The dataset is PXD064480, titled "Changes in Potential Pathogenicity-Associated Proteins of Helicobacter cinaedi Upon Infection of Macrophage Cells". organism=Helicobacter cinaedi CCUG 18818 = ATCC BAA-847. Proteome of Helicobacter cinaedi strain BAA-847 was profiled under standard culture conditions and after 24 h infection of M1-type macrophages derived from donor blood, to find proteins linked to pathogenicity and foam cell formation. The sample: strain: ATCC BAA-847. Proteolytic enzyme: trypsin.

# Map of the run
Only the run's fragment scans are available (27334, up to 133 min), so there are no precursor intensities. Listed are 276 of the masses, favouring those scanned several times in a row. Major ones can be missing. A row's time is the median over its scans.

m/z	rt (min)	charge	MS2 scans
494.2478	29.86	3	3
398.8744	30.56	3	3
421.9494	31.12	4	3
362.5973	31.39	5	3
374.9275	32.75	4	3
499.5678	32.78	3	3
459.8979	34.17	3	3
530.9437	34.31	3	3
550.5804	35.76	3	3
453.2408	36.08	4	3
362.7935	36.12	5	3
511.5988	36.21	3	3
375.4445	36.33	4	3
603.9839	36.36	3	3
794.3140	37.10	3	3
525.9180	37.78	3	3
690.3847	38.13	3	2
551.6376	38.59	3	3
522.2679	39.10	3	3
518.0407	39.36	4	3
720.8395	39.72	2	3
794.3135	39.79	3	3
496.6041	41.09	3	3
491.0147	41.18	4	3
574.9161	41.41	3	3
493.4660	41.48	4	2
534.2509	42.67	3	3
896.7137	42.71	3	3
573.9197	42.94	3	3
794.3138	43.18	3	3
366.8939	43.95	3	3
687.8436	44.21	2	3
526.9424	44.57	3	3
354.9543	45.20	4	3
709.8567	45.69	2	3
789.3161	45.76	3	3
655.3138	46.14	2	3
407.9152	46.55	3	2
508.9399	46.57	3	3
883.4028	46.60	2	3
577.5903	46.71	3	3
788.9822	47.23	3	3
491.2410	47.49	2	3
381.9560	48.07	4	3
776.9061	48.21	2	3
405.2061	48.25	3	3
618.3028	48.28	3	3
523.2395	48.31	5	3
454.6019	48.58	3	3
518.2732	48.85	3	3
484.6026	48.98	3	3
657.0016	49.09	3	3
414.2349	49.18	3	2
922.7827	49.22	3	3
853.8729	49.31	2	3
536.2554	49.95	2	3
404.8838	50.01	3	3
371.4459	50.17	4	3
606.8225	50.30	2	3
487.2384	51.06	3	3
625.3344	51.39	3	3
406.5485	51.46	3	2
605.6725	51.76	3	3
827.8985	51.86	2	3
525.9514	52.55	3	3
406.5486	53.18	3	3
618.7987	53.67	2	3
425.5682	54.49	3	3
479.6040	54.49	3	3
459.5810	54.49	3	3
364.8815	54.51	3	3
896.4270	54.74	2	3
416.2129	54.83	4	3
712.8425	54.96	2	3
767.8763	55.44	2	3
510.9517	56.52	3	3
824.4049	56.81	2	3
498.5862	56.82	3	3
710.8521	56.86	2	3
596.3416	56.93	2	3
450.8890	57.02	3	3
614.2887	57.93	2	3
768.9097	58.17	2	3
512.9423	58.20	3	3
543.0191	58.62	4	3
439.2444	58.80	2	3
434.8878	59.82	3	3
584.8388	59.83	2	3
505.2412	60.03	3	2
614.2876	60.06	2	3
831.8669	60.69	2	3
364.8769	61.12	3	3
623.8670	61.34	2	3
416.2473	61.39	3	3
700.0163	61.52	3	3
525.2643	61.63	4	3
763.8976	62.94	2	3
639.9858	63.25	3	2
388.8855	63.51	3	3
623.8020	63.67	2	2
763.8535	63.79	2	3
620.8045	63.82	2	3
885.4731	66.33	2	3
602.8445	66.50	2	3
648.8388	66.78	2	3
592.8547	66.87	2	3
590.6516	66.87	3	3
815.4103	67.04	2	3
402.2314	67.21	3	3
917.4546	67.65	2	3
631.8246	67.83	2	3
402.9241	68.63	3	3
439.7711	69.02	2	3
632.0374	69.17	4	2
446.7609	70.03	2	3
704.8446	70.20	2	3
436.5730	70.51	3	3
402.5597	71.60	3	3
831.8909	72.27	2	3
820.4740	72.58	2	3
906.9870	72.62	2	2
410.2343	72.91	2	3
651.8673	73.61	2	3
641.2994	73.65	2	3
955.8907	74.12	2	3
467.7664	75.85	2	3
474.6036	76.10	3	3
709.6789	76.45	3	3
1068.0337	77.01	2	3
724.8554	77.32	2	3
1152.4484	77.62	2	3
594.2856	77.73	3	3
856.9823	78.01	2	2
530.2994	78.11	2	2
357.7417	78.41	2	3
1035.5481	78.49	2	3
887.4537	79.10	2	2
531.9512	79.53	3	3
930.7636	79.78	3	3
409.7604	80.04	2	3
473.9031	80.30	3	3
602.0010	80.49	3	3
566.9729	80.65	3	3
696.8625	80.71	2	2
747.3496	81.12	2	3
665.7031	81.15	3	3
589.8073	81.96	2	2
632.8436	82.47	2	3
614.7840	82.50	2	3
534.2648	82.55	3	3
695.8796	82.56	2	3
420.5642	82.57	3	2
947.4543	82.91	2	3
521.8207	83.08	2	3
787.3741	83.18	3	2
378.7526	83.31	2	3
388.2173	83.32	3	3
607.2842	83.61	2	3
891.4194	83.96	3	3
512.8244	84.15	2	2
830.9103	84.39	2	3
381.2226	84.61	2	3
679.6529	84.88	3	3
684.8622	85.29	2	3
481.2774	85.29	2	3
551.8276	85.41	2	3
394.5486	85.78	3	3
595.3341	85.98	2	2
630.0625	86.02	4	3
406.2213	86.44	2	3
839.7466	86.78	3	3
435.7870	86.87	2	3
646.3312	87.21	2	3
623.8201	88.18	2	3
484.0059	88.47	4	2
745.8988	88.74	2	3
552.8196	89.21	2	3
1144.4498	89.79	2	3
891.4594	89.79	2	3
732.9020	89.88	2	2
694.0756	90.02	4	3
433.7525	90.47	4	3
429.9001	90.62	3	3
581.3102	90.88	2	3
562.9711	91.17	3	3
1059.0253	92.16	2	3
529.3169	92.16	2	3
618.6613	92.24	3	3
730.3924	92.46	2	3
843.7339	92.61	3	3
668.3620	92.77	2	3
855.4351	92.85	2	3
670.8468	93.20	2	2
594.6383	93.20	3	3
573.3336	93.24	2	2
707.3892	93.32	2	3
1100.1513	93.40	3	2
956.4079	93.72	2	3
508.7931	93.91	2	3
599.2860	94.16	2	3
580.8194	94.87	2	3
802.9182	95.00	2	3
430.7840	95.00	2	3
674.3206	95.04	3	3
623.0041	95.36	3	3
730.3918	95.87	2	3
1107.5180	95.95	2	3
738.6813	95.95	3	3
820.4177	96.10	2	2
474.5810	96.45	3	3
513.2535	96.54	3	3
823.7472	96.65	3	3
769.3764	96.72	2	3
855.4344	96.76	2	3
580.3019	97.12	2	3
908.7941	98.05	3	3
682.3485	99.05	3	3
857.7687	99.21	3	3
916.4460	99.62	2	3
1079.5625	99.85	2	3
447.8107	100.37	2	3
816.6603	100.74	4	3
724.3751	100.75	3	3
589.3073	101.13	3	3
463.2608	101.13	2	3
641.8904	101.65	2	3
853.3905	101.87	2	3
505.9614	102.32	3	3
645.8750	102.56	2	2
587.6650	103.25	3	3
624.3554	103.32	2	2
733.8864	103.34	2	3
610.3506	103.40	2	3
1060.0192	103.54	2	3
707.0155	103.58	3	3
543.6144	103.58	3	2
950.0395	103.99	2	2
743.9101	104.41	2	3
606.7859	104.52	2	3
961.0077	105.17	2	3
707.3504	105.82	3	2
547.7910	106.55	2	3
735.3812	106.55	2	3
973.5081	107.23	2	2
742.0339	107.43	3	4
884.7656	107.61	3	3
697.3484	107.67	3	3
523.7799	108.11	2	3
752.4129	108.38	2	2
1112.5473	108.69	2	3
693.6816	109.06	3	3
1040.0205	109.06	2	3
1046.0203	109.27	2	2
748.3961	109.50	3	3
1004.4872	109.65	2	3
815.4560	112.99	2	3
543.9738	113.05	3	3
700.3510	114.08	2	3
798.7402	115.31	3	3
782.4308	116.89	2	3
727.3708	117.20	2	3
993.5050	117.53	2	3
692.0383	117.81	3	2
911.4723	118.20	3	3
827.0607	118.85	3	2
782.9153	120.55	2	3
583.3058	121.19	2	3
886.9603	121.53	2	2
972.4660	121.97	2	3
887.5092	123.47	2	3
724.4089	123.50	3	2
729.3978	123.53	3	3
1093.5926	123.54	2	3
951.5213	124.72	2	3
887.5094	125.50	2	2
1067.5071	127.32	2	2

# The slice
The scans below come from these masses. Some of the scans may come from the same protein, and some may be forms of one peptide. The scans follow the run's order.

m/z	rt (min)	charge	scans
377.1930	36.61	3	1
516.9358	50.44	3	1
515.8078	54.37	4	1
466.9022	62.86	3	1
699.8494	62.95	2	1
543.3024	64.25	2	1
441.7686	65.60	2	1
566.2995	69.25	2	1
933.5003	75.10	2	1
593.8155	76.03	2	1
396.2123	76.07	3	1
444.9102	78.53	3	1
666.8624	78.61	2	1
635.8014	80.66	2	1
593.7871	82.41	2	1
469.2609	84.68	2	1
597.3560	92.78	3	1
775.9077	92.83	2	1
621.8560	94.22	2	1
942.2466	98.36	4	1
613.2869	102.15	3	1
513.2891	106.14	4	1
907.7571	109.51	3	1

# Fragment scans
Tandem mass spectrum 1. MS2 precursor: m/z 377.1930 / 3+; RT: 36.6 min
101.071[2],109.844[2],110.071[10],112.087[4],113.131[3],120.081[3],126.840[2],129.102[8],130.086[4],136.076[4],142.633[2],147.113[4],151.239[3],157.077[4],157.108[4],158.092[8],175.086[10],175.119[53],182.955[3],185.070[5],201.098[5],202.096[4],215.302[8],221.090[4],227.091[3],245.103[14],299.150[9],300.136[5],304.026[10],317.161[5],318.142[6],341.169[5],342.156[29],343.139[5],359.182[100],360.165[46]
Suggested sequence: not identified

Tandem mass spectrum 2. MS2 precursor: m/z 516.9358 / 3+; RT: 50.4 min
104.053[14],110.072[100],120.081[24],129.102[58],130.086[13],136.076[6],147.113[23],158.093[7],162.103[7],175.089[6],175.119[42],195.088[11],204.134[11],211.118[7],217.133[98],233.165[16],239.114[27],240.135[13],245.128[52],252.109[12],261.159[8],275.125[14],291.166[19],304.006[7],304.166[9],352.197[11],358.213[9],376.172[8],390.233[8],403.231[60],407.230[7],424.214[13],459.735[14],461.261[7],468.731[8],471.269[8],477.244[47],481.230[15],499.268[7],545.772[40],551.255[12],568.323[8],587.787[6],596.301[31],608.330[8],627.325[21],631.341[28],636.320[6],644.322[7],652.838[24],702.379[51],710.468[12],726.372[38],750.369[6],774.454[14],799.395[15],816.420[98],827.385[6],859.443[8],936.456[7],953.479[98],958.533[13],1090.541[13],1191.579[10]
Suggested sequence: PFITHHNALDVER (very strong)
From: Lysine--tRNA ligase (lysS, A0AAI8MIZ1)
Assigned peaks:
- 110.072: imm(H)
- 120.081: imm(F)
- 158.093: y_1-NH3+
- 175.119: y_1+
- 211.118: internal TH-CO
- 217.133: a_2+
- 233.165: internal FI-CO
- 239.114: internal TH
- 245.128: b_2+
- 252.109: internal HN
- 261.159: internal FI
- 275.125: internal HH
- 352.197: internal ITH
- 358.213: b_3+
- 376.172: internal THH
- 403.231: y_3+
- 424.214: b_7++
- 459.735: b_8++
- 468.731: y_8-NH3++
- 477.244: y_8++
- 499.268: internal FITH
- 545.772: y_9++
- 587.787: y_10-NH3++
- 596.301: y_10++
- 631.341: y_5+
- 644.322: y_11-NH3++
- 652.838: y_11++
- 702.379: y_6+
- 726.372: y_12++
- 799.395: y_7-NH3+
- 816.420: y_7+
- 936.456: y_8-NH3+
- 953.479: y_8+
- 1090.541: y_9+
- 1191.579: y_10+

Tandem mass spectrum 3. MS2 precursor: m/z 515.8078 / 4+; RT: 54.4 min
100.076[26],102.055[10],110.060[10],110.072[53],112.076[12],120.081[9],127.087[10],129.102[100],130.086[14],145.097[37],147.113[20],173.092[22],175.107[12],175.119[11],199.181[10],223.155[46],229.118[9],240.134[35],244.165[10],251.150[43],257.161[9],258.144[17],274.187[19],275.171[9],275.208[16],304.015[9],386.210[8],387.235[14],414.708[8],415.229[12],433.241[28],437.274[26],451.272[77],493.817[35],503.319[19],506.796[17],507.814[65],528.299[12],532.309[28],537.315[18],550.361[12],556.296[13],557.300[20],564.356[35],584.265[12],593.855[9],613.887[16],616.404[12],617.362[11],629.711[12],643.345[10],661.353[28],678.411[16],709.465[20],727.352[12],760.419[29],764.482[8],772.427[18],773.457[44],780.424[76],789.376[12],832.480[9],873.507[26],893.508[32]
Suggested sequence: no reliable match

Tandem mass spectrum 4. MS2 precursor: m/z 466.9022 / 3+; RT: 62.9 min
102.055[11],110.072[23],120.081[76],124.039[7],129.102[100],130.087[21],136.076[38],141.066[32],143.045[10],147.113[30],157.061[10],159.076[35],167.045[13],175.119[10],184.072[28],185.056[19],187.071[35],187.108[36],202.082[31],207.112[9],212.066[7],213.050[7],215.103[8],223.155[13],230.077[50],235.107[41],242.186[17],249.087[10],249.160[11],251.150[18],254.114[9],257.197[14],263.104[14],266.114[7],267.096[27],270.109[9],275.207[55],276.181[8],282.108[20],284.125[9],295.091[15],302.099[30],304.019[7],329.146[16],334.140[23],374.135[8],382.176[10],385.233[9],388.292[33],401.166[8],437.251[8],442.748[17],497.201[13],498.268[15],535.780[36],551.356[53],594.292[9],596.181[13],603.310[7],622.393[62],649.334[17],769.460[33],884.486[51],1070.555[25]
Suggested sequence: NDVGEDFAYIKK (very strong)
From: Lysine--tRNA ligase (lysS, A0AAI8MIZ1)
Assigned peaks:
- 102.055: imm(E)
- 120.081: imm(F)
- 129.102: y_1-H2O+
- 130.087: y_1-NH3+
- 136.076: imm(Y)
- 147.113: y_1+
- 159.076: internal GE-CO
- 187.071: internal GE
- 187.108: internal DV-CO
- 202.082: a_2+
- 207.112: internal AY-CO
- 212.066: b_2-H2O+
- 213.050: b_2-NH3+
- 215.103: internal DV
- 230.077: b_2+
- 235.107: internal AY
- 242.186: internal IK
- 257.197: y_2-H2O+
- 263.104: internal DF
- 275.207: y_2+
- 276.181: y_4++
- 302.099: internal GED
- 329.146: b_3+
- 334.140: internal DFA
- 382.176: internal FAY
- 385.233: y_6++
- 388.292: y_3+
- 401.166: internal DVGE
- 442.748: y_7++
- 497.201: b_5-H2O+
- 498.268: y_8-H2O++
- 535.780: y_9++
- 551.356: y_4+
- 622.393: y_5+
- 769.460: y_6+
- 884.486: y_7+
- 1070.555: y_9+

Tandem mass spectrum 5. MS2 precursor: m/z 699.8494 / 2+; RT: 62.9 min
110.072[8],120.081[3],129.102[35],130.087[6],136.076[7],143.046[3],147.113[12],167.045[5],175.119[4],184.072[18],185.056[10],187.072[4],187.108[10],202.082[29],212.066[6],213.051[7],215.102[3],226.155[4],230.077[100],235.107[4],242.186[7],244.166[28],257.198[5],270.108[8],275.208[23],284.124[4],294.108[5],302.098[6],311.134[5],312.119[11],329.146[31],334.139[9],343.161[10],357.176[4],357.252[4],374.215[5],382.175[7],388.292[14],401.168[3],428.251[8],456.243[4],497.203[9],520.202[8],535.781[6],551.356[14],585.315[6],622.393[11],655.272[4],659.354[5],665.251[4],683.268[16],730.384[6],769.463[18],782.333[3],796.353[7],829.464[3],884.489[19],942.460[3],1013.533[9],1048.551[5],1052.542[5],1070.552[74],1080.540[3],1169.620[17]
The same neutral mass as scan 4, in a different charge state and at about the same time. Recurring here: that scan's y_2+, y_3+, y_4+, y_5+, y_6+, y_7+, y_9+ and y_9++.
Suggested sequence: NDVGEDFAYIKK (very strong)
From: Lysine--tRNA ligase (lysS, A0AAI8MIZ1)
Assigned peaks:
- 120.081: imm(F)
- 129.102: y_1-H2O+
- 130.087: y_1-NH3+
- 136.076: imm(Y)
- 147.113: y_1+
- 187.072: internal GE
- 187.108: internal DV-CO
- 202.082: a_2+
- 212.066: b_2-H2O+
- 213.051: b_2-NH3+
- 215.102: internal DV
- 230.077: b_2+
- 235.107: internal AY
- 242.186: internal IK
- 257.198: y_2-H2O+
- 275.208: y_2+
- 302.098: internal GED
- 311.134: b_3-H2O+
- 312.119: b_3-NH3+
- 329.146: b_3+
- 334.139: internal DFA
- 382.175: internal FAY
- 388.292: y_3+
- 401.168: internal DVGE
- 497.203: b_5-H2O+
- 535.781: y_9++
- 551.356: y_4+
- 585.315: y_10++
- 622.393: y_5+
- 769.463: y_6+
- 884.489: y_7+
- 1013.533: y_8+
- 1052.542: y_9-H2O+
- 1070.552: y_9+
- 1169.620: y_10+

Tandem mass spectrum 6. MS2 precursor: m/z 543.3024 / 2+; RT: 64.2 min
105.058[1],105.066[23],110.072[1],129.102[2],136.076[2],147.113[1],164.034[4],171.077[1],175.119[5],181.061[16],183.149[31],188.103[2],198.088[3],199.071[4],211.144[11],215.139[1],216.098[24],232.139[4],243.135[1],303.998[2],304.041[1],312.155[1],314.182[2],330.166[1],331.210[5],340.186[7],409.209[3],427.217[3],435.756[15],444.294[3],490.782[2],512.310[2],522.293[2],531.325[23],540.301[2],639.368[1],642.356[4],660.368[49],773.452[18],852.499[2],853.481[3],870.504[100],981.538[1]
Suggested sequence: SQPIESIVGR (very strong)
From: Lysine--tRNA ligase (lysS, A0AAI8MIZ1)
Assigned peaks:
- 175.119: y_1+
- 183.149: internal PI-CO
- 188.103: a_2+
- 198.088: b_2-H2O+
- 199.071: b_2-NH3+
- 211.144: internal PI
- 215.139: internal IE-CO
- 216.098: b_2+
- 232.139: y_2+
- 243.135: internal IE
- 312.155: internal IES-H2O
- 314.182: y_3-NH3+
- 330.166: internal IES
- 331.210: y_3+
- 340.186: internal PIE
- 409.209: b_4-NH3+
- 427.217: internal PIES
- 435.756: y_8++
- 444.294: y_4+
- 490.782: y_9-H2O++
- 531.325: y_5+
- 540.301: internal PIESI
- 639.368: internal PIESIV
- 642.356: y_6-H2O+
- 660.368: y_6+
- 773.452: y_7+
- 852.499: y_8-H2O+
- 853.481: y_8-NH3+
- 870.504: y_8+
- 981.538: y_9-NH3+

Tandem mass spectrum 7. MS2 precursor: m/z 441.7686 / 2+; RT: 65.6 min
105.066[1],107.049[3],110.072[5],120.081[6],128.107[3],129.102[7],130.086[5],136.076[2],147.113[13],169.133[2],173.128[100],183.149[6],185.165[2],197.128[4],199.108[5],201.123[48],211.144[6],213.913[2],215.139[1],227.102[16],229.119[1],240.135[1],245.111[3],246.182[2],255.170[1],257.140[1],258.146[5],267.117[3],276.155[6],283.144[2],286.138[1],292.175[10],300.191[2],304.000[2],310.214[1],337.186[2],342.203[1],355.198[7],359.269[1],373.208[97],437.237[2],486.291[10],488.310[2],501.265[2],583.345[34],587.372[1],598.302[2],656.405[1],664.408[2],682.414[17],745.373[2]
Suggested sequence: SIVPLPEK (very strong)
From: Lysine--tRNA ligase (lysS, A0AAI8MIZ1)
Assigned peaks:
- 129.102: y_1-H2O+
- 130.086: y_1-NH3+
- 147.113: y_1+
- 169.133: internal VP-CO
- 173.128: a_2+
- 183.149: internal PL-CO
- 197.128: internal VP
- 199.108: internal PE-CO
- 201.123: b_2+
- 211.144: internal PL
- 227.102: internal PE
- 258.146: y_2-H2O+
- 276.155: y_2+
- 292.175: y_5++
- 300.191: b_3+
- 310.214: internal IVP
- 355.198: y_3-H2O+
- 373.208: y_3+
- 437.237: internal PLPE
- 486.291: y_4+
- 583.345: y_5+
- 664.408: y_6-H2O+
- 682.414: y_6+

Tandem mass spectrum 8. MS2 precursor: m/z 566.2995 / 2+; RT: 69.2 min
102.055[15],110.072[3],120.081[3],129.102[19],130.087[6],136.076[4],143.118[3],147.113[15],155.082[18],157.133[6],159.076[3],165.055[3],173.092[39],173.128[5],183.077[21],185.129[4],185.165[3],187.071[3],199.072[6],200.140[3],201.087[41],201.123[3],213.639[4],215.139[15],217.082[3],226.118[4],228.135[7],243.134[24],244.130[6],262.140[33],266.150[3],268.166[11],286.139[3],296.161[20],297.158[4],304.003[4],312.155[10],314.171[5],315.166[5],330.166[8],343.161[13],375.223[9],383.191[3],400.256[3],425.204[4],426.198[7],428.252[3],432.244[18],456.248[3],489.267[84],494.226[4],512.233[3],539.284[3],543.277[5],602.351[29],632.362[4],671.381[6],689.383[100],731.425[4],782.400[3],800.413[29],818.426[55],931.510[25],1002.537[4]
Suggested sequence: EALESIGGLDK (very strong)
From: Lysine--tRNA ligase (lysS, A0AAI8MIZ1)
Assigned peaks:
- 102.055: a_1+
- 129.102: y_1-H2O+
- 130.087: y_1-NH3+
- 147.113: y_1+
- 157.133: internal AL-CO
- 173.092: a_2+
- 173.128: internal SI-CO
- 183.077: b_2-H2O+
- 185.129: internal AL
- 199.072: internal ES-H2O
- 201.087: b_2+
- 201.123: internal SI
- 215.139: internal LE-CO
- 217.082: internal ES
- 228.135: internal IGG
- 243.134: internal LE
- 244.130: y_2-H2O+
- 262.140: y_2+
- 286.139: internal GLD
- 296.161: b_3-H2O+
- 312.155: internal LES-H2O
- 314.171: b_3+
- 315.166: internal SIGG
- 330.166: internal LES
- 343.161: internal GGLD
- 375.223: y_3+
- 425.204: b_4-H2O+
- 432.244: y_4+
- 489.267: y_5+
- 512.233: b_5-H2O+
- 602.351: y_6+
- 689.383: y_7+
- 800.413: y_8-H2O+
- 818.426: y_8+
- 931.510: y_9+

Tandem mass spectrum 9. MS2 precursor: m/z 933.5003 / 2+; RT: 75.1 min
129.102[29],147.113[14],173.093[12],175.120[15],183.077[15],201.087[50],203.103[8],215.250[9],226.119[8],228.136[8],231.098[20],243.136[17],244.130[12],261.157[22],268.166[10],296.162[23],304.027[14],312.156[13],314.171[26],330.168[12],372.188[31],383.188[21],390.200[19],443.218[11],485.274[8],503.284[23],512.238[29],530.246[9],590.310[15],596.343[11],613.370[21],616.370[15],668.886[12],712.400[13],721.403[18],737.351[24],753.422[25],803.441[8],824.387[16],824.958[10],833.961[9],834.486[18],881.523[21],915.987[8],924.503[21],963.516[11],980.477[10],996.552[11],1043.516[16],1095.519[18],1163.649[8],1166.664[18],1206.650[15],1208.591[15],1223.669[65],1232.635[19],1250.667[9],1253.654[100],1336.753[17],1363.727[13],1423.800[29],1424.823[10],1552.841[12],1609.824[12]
Against scan 8, this peptide measures about 734.40 Da heavier. Recurring here: scan 8's b_2+, b_3+ and y_1+. Shifted by that mass: that scan's y_2+ to 996.552 (y_8+ here), y_4+ to 1166.664 (y_10+ here), y_5+ to 1223.669 (y_11+ here), y_6+ to 1336.753 (y_12+ here), y_7+ to 1423.800 (y_13+ here).
Suggested sequence: EALESIGGLDKHIIENK (very strong)
From: Lysine--tRNA ligase (lysS, A0AAI8MIZ1)
Assigned peaks:
- 129.102: y_1-H2O+
- 147.113: y_1+
- 173.093: a_2+
- 183.077: b_2-H2O+
- 201.087: b_2+
- 228.136: internal IGG
- 243.136: internal LE
- 244.130: y_2-NH3+
- 261.157: y_2+
- 296.162: b_3-H2O+
- 312.156: internal LES-H2O
- 314.171: b_3+
- 330.168: internal LES
- 372.188: y_3-H2O+
- 390.200: y_3+
- 443.218: b_4+
- 485.274: y_4-H2O+
- 503.284: y_4+
- 512.238: b_5-H2O+
- 530.246: b_5+
- 616.370: y_5+
- 668.886: y_12++
- 712.400: y_13++
- 753.422: y_6+
- 803.441: b_15++
- 824.958: y_15-NH3++
- 881.523: y_7+
- 924.503: precursor-H2O++
- 996.552: y_8+
- 1166.664: y_10+
- 1206.650: y_11-NH3+
- 1223.669: y_11+
- 1232.635: b_12-H2O+
- 1336.753: y_12+
- 1363.727: b_13+
- 1423.800: y_13+
- 1552.841: y_14+

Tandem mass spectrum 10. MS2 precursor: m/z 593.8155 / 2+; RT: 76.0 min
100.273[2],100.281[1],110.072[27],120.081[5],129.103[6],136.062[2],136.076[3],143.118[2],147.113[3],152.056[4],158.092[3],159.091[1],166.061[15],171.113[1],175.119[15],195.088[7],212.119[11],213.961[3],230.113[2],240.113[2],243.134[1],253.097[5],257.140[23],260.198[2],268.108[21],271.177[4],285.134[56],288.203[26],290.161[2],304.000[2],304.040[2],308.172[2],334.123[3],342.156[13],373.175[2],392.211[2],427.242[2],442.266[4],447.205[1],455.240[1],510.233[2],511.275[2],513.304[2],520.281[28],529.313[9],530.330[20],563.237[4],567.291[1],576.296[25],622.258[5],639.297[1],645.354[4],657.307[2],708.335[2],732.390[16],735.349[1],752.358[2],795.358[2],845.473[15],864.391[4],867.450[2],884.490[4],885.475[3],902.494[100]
Suggested sequence: FHGLSDIELR (very strong)
From: Lysine--tRNA ligase (lysS, A0AAI8MIZ1)
Assigned peaks:
- 110.072: imm(H)
- 120.081: imm(F)
- 143.118: internal GL-CO
- 158.092: y_1-NH3+
- 171.113: internal GL
- 175.119: y_1+
- 195.088: internal HG
- 243.134: internal IE
- 257.140: a_2+
- 271.177: y_2-NH3+
- 285.134: b_2+
- 288.203: y_2+
- 308.172: internal HGL
- 342.156: b_3+
- 427.242: a_4+
- 455.240: b_4+
- 511.275: y_9-H2O++
- 513.304: y_4-NH3+
- 520.281: y_9++
- 530.330: y_4+
- 645.354: y_5+
- 732.390: y_6+
- 845.473: y_7+
- 884.490: y_8-H2O+
- 885.475: y_8-NH3+
- 902.494: y_8+

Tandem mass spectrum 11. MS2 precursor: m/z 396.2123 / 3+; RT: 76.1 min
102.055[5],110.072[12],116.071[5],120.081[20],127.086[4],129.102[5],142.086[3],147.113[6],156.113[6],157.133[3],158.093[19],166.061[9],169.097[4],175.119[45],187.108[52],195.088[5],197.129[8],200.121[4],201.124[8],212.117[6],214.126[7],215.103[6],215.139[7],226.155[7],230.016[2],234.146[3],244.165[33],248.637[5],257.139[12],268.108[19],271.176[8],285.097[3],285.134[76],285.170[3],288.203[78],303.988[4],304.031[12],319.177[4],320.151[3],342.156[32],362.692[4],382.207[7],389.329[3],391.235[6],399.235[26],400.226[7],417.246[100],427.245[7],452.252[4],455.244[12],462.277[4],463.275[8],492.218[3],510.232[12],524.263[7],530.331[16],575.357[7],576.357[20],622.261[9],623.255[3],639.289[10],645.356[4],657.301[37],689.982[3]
Same neutral mass as scan 10, at another charge and at about the same time. The peaks in common include that scan's b_2+, b_3+, b_4+, y_1+, y_2+, y_4+ and y_5+.
Suggested sequence: FHGLSDIELR (very strong)
From: Lysine--tRNA ligase (lysS, A0AAI8MIZ1)
Assigned peaks:
- 102.055: imm(E)
- 110.072: imm(H)
- 120.081: imm(F)
- 158.093: y_1-NH3+
- 175.119: y_1+
- 195.088: internal HG
- 200.121: y_3-H2O++
- 201.124: internal LS
- 257.139: a_2+
- 271.176: y_2-NH3+
- 285.134: b_2+
- 288.203: y_2+
- 320.151: b_6-H2O++
- 342.156: b_3+
- 399.235: y_3-H2O+
- 417.246: y_3+
- 427.245: a_4+
- 455.244: b_4+
- 524.263: b_5-H2O+
- 530.331: y_4+
- 639.289: b_6-H2O+
- 645.356: y_5+
- 657.301: b_6+

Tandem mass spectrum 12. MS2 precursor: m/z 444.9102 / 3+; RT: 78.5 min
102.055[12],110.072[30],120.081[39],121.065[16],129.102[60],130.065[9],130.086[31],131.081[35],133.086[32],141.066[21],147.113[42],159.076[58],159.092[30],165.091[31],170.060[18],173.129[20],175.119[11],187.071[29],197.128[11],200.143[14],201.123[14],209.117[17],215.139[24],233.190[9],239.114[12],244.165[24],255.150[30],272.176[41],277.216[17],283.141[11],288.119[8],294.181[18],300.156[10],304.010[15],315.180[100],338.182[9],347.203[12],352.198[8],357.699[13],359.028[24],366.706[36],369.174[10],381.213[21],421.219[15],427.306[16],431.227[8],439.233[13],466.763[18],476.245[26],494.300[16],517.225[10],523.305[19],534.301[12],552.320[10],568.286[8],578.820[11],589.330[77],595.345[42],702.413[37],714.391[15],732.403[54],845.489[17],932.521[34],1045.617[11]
Suggested sequence: TGELSIHTLSFK (very strong)
From: Lysine--tRNA ligase (lysS, A0AAI8MIZ1)
Assigned peaks:
- 102.055: imm(E)
- 110.072: imm(H)
- 120.081: imm(F)
- 129.102: y_1-H2O+
- 130.086: y_1-NH3+
- 131.081: a_2+
- 141.066: b_2-H2O+
- 147.113: y_1+
- 159.076: b_2+
- 173.129: internal LS-CO
- 187.071: internal GE
- 197.128: internal TL-H2O
- 201.123: internal LS
- 215.139: internal TL
- 239.114: internal HT
- 288.119: b_3+
- 294.181: y_2+
- 300.156: internal GEL
- 338.182: internal SIH
- 352.198: internal IHT
- 357.699: y_6-H2O++
- 366.706: y_6++
- 381.213: y_3+
- 439.233: precursor-NH3+++
- 466.763: y_8++
- 494.300: y_4+
- 523.305: y_9++
- 578.820: y_10-H2O++
- 595.345: y_5+
- 714.391: y_6-H2O+
- 732.403: y_6+
- 845.489: y_7+
- 932.521: y_8+
Apparently also in the isolation window: WLLEATR, 2+, precursor 444.75. Ions: y_1+ 175.119, y_3+ 347.203, y_4+ 476.245, y_5+ 589.330, y_6+ 702.413

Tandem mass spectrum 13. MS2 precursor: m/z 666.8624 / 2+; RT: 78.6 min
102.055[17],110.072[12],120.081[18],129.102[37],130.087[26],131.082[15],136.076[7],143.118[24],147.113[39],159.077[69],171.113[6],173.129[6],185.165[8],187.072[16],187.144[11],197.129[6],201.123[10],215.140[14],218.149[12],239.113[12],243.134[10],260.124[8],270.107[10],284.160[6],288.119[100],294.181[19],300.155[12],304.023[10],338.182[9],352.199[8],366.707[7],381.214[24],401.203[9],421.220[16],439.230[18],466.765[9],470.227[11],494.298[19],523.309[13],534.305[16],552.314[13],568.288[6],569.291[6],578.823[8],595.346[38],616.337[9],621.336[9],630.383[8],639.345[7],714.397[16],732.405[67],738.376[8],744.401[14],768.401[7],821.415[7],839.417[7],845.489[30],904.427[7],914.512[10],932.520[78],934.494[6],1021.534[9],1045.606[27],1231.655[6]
The same neutral mass as scan 12, at another charge and at about the same time. The peaks in common include scan 12's y_4+, y_5+, y_6+, y_6++, y_7+, y_8+, y_8++ and y_9++.
Suggested sequence: TGELSIHTLSFK (very strong)
From: Lysine--tRNA ligase (lysS, A0AAI8MIZ1)
Assigned peaks:
- 102.055: imm(E)
- 110.072: imm(H)
- 120.081: imm(F)
- 129.102: y_1-H2O+
- 130.087: y_1-NH3+
- 131.082: a_2+
- 147.113: y_1+
- 159.077: b_2+
- 173.129: internal LS-CO
- 187.072: internal GE
- 187.144: internal TL-CO
- 197.129: internal TL-H2O
- 201.123: internal LS
- 215.140: internal TL
- 239.113: internal HT
- 243.134: internal EL
- 260.124: a_3+
- 270.107: b_3-H2O+
- 288.119: b_3+
- 294.181: y_2+
- 300.155: internal GEL
- 338.182: internal SIH
- 352.199: internal IHT
- 366.707: y_6++
- 381.214: y_3+
- 401.203: b_4+
- 439.230: internal SIHT
- 466.765: y_8++
- 470.227: b_5-H2O+
- 494.298: y_4+
- 523.309: y_9++
- 578.823: y_10-H2O++
- 595.346: y_5+
- 616.337: y_11++
- 714.397: y_6-H2O+
- 732.405: y_6+
- 738.376: b_7+
- 821.415: b_8-H2O+
- 845.489: y_7+
- 914.512: y_8-H2O+
- 932.520: y_8+
- 934.494: b_9-H2O+
- 1021.534: b_10-H2O+
- 1045.606: y_9+

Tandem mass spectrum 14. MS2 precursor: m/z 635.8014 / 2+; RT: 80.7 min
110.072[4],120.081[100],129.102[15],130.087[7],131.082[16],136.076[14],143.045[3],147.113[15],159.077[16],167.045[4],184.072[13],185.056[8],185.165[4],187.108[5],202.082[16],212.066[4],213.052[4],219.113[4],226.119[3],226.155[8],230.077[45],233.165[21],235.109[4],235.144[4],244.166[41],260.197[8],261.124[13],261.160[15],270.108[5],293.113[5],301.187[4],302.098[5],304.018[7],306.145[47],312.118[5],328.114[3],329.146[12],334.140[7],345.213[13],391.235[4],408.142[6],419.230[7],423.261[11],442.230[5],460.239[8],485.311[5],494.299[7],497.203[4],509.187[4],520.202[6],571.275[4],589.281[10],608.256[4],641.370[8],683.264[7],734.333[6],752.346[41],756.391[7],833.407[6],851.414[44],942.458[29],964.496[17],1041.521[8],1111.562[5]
Against scan 5, this peptide measures about 128.10 Da lighter. The peaks in common include that scan's b_2+, b_3+ and y_1+. Moved by the same mass: scan 5's y_3+ to 260.197 (y_2+ here), y_4+ to 423.261 (y_3+ here), y_5+ to 494.299 (y_4+ here), y_6+ to 641.370 (y_5+ here), y_7+ to 756.391 (y_6+ here).
Suggested sequence: NDVGEDFAYIK (very strong)
From: Lysine--tRNA ligase (lysS, A0AAI8MIZ1)
Assigned peaks:
- 120.081: imm(F)
- 129.102: y_1-H2O+
- 130.087: y_1-NH3+
- 136.076: imm(Y)
- 147.113: y_1+
- 202.082: a_2+
- 212.066: b_2-H2O+
- 213.052: b_2-NH3+
- 230.077: b_2+
- 260.197: y_2+
- 302.098: internal GED
- 312.118: b_3-NH3+
- 329.146: b_3+
- 334.140: internal DFA
- 423.261: y_3+
- 494.299: y_4+
- 497.203: b_5-H2O+
- 641.370: y_5+
- 756.391: y_6+
- 942.458: y_8+
- 1041.521: y_9+

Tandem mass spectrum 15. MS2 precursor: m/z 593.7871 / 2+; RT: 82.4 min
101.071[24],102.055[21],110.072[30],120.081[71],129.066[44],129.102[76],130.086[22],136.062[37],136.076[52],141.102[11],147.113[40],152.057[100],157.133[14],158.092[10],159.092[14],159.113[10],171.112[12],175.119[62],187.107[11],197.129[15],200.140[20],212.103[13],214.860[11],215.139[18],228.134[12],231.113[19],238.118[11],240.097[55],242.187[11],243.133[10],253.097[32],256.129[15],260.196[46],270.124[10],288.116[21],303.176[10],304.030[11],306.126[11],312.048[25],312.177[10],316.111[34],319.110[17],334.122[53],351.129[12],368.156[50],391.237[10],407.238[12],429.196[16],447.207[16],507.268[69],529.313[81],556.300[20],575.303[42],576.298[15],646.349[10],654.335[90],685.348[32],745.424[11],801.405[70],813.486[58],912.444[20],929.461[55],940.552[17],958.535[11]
Suggested sequence: EQQFFGFQR (very strong)
From: Uncharacterized protein (HCBAA847_0175, A0AAI8MKL8)
Assigned peaks:
- 101.071: imm(Q)
- 102.055: a_1+
- 120.081: imm(F)
- 158.092: y_1-NH3+
- 175.119: y_1+
- 240.097: b_2-H2O+
- 303.176: y_2+
- 368.156: b_3-H2O+
- 507.268: y_4+
- 654.335: y_5+
- 801.405: y_6+
- 912.444: y_7-NH3+
- 929.461: y_7+

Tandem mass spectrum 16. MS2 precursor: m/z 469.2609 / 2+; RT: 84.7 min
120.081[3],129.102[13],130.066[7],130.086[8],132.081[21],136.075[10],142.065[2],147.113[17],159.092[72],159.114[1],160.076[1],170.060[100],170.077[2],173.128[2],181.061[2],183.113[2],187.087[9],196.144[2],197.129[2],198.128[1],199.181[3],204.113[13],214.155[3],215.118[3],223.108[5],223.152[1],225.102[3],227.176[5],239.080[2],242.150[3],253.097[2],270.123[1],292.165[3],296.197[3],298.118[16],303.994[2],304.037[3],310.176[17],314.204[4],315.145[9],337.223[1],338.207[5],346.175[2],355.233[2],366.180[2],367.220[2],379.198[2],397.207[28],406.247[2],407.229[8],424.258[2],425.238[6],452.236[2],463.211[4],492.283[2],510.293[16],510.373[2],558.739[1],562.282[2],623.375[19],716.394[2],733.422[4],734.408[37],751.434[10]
Suggested sequence: WQILSYK (very strong)
From: Lysine--tRNA ligase (lysS, A0AAI8MIZ1)
Assigned peaks:
- 129.102: y_1-H2O+
- 130.086: y_1-NH3+
- 136.075: imm(Y)
- 147.113: y_1+
- 159.092: imm(W)
- 199.181: internal IL-CO
- 214.155: internal QI-CO
- 227.176: internal IL
- 242.150: internal QI
- 292.165: y_2-H2O+
- 296.197: internal ILS-H2O
- 298.118: b_2-NH3+
- 310.176: y_2+
- 314.204: internal ILS
- 315.145: b_2+
- 355.233: internal QIL
- 367.220: y_6-H2O++
- 379.198: y_3-H2O+
- 397.207: y_3+
- 492.283: y_4-H2O+
- 510.293: y_4+
- 623.375: y_5+
- 733.422: y_6-H2O+
- 734.408: y_6-NH3+
- 751.434: y_6+

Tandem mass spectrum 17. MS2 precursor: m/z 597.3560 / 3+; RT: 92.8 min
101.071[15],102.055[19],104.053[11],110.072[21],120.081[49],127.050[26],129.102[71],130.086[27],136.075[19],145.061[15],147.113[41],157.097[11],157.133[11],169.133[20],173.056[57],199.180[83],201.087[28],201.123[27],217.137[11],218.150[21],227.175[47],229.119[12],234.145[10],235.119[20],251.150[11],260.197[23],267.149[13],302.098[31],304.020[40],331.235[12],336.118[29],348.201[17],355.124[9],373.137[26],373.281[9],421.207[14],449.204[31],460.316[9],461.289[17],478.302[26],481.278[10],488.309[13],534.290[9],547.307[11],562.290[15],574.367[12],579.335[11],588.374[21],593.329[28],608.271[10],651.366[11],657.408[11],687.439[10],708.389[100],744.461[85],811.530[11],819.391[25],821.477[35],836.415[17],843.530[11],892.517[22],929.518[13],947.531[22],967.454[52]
Suggested sequence: IPHILTQSGVGVQTLVK (very strong)
From: Ribonuclease (rnhB, A0AAI8MM20)
Assigned peaks:
- 101.071: imm(Q)
- 110.072: imm(H)
- 129.102: y_1-H2O+
- 130.086: y_1-NH3+
- 147.113: y_1+
- 348.201: b_3+
- 460.316: y_4+
- 461.289: b_4+
- 574.367: b_5+
- 588.374: y_5+
- 593.329: b_12-NH3++
- 657.408: b_6-H2O+
- 687.439: y_6+
- 744.461: y_7+
- 843.530: y_8+
- 929.518: b_9-H2O+
- 947.531: b_9+

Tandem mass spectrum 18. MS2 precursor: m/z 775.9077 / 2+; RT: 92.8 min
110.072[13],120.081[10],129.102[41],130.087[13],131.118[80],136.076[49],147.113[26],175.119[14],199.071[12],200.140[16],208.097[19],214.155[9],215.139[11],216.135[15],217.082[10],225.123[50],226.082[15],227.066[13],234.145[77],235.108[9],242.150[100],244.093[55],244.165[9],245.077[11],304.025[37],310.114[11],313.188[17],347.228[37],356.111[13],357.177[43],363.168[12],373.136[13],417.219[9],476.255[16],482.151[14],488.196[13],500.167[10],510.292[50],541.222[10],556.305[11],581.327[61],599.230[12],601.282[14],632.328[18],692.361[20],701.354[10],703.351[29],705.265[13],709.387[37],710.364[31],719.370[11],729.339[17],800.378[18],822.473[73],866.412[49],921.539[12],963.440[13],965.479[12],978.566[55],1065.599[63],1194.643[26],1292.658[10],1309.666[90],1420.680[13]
Suggested sequence: IQDESGVLQAYISK (very strong)
From: Lysine--tRNA ligase (lysS, A0AAI8MIZ1)
Assigned peaks:
- 129.102: y_1-H2O+
- 130.087: y_1-NH3+
- 136.076: imm(Y)
- 147.113: y_1+
- 199.071: internal ES-H2O
- 214.155: a_2+
- 216.135: y_2-H2O+
- 217.082: internal ES
- 225.123: b_2-NH3+
- 227.066: internal DE-H2O
- 234.145: y_2+
- 235.108: internal AY
- 242.150: b_2+
- 244.093: internal QD
- 245.077: internal DE
- 313.188: internal LQA
- 347.228: y_3+
- 357.177: b_3+
- 363.168: internal QAY
- 373.136: internal QDE
- 510.292: y_4+
- 581.327: y_5+
- 692.361: y_6-NH3+
- 709.387: y_6+
- 710.364: y_13-H2O++
- 719.370: y_13++
- 729.339: b_7+
- 822.473: y_7+
- 921.539: y_8+
- 978.566: y_9+
- 1065.599: y_10+
- 1194.643: y_11+
- 1309.666: y_12+
- 1420.680: y_13-NH3+

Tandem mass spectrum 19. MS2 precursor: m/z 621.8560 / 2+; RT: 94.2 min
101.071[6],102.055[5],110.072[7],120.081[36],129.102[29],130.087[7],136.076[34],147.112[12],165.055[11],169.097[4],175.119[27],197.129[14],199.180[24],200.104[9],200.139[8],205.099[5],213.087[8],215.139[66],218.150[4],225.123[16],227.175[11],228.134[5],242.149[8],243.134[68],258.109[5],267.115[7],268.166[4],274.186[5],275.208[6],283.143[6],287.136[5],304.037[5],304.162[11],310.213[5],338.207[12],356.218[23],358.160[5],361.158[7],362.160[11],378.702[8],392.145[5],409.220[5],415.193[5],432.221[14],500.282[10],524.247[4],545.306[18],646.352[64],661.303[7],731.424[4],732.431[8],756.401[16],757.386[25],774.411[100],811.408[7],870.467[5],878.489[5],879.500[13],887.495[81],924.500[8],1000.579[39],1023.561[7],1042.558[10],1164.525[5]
Suggested sequence: ELLLQTLQER (very strong)
From: Lysine--tRNA ligase (lysS, A0AAI8MIZ1)
Assigned peaks:
- 101.071: imm(Q)
- 102.055: a_1+
- 175.119: y_1+
- 199.180: internal LL-CO
- 215.139: a_2+
- 225.123: b_2-H2O+
- 227.175: internal LL
- 242.149: internal LQ
- 243.134: b_2+
- 258.109: internal QE
- 287.136: y_2-NH3+
- 304.162: y_2+
- 338.207: b_3-H2O+
- 356.218: b_3+
- 378.702: y_6-H2O++
- 415.193: y_3-NH3+
- 432.221: y_3+
- 545.306: y_4+
- 646.352: y_5+
- 756.401: y_6-H2O+
- 757.386: y_6-NH3+
- 774.411: y_6+
- 870.467: y_7-NH3+
- 887.495: y_7+
- 1000.579: y_8+

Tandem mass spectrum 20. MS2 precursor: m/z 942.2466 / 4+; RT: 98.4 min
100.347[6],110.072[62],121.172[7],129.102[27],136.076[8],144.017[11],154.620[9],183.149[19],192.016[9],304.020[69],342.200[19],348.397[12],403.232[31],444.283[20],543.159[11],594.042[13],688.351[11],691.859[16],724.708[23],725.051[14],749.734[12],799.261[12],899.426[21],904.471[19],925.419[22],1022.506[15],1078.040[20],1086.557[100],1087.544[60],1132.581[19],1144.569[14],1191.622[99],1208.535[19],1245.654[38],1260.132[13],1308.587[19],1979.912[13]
Suggested sequence: KGFLEVETPMLHPIPGGANARPFITHHNALDVER at M+2 (weak)
From: Lysine--tRNA ligase (lysS, A0AAI8MIZ1), if the peptide is right
Assigned peaks:
- 110.072: imm(H)
- 342.200: internal LEV
- 403.232: y_3+
- 691.859: b_12++
- 724.708: y_20+++
- 904.471: b_8+
- 1078.040: y_20-NH3++
- 1086.557: y_20++
- 1132.581: b_10+
- 1191.622: y_22++
- 1245.654: b_11+
- 1260.132: y_23++

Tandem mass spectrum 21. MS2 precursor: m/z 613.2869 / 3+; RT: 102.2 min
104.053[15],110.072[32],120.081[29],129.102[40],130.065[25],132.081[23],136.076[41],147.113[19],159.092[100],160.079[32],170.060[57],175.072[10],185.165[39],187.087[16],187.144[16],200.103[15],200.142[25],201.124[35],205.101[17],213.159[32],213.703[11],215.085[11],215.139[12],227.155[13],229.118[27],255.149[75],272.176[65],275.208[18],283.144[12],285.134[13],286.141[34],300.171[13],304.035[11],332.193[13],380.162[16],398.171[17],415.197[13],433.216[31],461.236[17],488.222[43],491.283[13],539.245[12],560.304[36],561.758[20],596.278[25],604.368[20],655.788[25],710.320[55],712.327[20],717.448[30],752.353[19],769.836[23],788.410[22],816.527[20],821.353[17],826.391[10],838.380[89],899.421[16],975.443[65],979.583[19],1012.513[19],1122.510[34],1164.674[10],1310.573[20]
Suggested sequence: WLDIGMFHQNYGGSGR (very strong)
From: Uncharacterized protein (HCBAA847_1586, A0AAI8QGM6)
Assigned peaks:
- 104.053: imm(M)
- 110.072: imm(H)
- 120.081: imm(F)
- 136.076: imm(Y)
- 159.092: imm(W)
- 201.124: internal LD-CO
- 229.118: internal LD
- 272.176: a_2+
- 285.134: internal FH
- 286.141: internal DIG
- 300.171: b_2+
- 415.197: b_3+
- 433.216: y_5+
- 488.222: y_9++
- 561.758: y_10++
- 596.278: y_6+
- 655.788: y_12++
- 710.320: y_7+
- 712.327: y_13++
- 769.836: y_14++
- 821.353: y_8-NH3+
- 826.391: y_15++
- 838.380: y_8+
- 975.443: y_9+
- 1122.510: y_10+
- 1310.573: y_12+
Apparently also in the isolation window: MTAQLENAYVLLTDKK, 3+, precursor 613.33. Ions: y_1+ 147.113, y_2+ 275.208, y_4+ 491.283, y_5+ 604.368, y_6+ 717.448, y_8+ 979.583

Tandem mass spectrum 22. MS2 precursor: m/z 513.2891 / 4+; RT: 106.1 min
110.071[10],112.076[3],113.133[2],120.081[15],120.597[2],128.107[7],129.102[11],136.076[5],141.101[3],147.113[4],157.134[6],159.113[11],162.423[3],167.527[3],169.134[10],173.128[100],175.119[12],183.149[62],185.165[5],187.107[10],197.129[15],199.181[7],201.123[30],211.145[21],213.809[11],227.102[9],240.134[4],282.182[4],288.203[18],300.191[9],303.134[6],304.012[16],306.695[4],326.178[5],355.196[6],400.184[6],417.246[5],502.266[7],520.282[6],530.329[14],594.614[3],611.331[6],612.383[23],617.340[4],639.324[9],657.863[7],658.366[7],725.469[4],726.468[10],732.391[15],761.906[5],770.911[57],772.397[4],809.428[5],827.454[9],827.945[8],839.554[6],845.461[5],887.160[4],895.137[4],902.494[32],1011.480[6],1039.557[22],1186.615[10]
Against scan 10, this peptide measures about 863.51 Da heavier. Recurring here: that scan's y_1+, y_2+, y_4+, y_6+, y_8+ and y_9++.
Suggested sequence: SIVPLPEKFHGLSDIELR (very strong)
From: Lysine--tRNA ligase (lysS, A0AAI8MIZ1)
Assigned peaks:
- 110.071: imm(H)
- 120.081: imm(F)
- 169.134: internal VP-CO
- 173.128: a_2+
- 175.119: y_1+
- 183.149: internal PL-CO
- 197.129: internal VP
- 201.123: b_2+
- 211.145: internal PL
- 227.102: internal PE
- 282.182: b_3-H2O+
- 288.203: y_2+
- 300.191: b_3+
- 355.196: internal PEK
- 417.246: y_3+
- 502.266: internal PEKF
- 520.282: y_9++
- 530.329: y_4+
- 617.340: y_16+++
- 639.324: internal PEKFH
- 657.863: y_11++
- 658.366: y_11++ isotope
- 732.391: y_6+
- 761.906: y_13-H2O++
- 770.911: y_13++
- 827.454: y_14++
- 902.494: y_8+
- 1039.557: y_9+
- 1186.615: y_10+

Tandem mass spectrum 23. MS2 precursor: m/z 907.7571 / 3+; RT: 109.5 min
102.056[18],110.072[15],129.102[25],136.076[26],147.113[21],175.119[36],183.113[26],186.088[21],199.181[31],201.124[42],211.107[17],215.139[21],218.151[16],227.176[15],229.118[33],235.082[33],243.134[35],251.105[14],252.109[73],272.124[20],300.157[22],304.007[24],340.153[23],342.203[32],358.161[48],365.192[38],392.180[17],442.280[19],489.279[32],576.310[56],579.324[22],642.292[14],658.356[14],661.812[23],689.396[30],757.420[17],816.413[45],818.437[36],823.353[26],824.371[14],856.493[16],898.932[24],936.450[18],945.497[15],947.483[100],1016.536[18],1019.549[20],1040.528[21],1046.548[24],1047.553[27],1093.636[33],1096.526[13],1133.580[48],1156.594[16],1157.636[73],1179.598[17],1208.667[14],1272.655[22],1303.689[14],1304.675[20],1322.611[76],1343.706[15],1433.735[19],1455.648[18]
Suggested sequence: unknown

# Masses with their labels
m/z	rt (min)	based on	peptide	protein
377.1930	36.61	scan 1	unassigned	-
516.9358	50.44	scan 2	PFITHHNALDVER	lysS
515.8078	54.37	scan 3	unassigned	-
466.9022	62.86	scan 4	NDVGEDFAYIKK	lysS
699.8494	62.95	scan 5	NDVGEDFAYIKK	lysS
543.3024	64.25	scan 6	SQPIESIVGR	lysS
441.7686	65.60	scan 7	SIVPLPEK	lysS
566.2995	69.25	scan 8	EALESIGGLDK	lysS
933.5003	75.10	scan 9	EALESIGGLDKHIIENK	lysS
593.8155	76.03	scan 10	FHGLSDIELR	lysS
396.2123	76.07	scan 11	FHGLSDIELR	lysS
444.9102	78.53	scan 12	TGELSIHTLSFK	lysS
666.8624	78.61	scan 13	TGELSIHTLSFK	lysS
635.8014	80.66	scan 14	NDVGEDFAYIK	lysS
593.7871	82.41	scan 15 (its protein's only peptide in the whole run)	EQQFFGFQR	Uncharacterized protein (A0AAI8MKL8) (rests on one peptide)
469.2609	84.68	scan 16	WQILSYK	lysS
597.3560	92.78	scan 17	IPHILTQSGVGVQTLVK	rnhB
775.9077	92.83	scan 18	IQDESGVLQAYISK	lysS
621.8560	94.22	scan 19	ELLLQTLQER	lysS
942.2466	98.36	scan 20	KGFLEVETPMLHPIPGGANARPFITHHNALDVER at M+2 (uncertain)	lysS, if the peptide is right
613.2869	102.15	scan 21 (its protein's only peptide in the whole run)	WLDIGMFHQNYGGSGR	Uncharacterized protein (A0AAI8QGM6) (rests on one peptide)
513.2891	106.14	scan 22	SIVPLPEKFHGLSDIELR	lysS
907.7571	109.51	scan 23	unassigned	-

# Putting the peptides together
- Scans 2, 4, 5, 6, 7, 8, 9, 10, 11, 12, 13, 14, 16, 18, 19 and 22: 13 peptides of Lysine--tRNA ligase (lysS, A0AAI8MIZ1). These scans cover residues 62-71, 86-111, 130-141, 146-163, 219-231 and 320-353 of its 526 residues. Scan 20 may belong here too.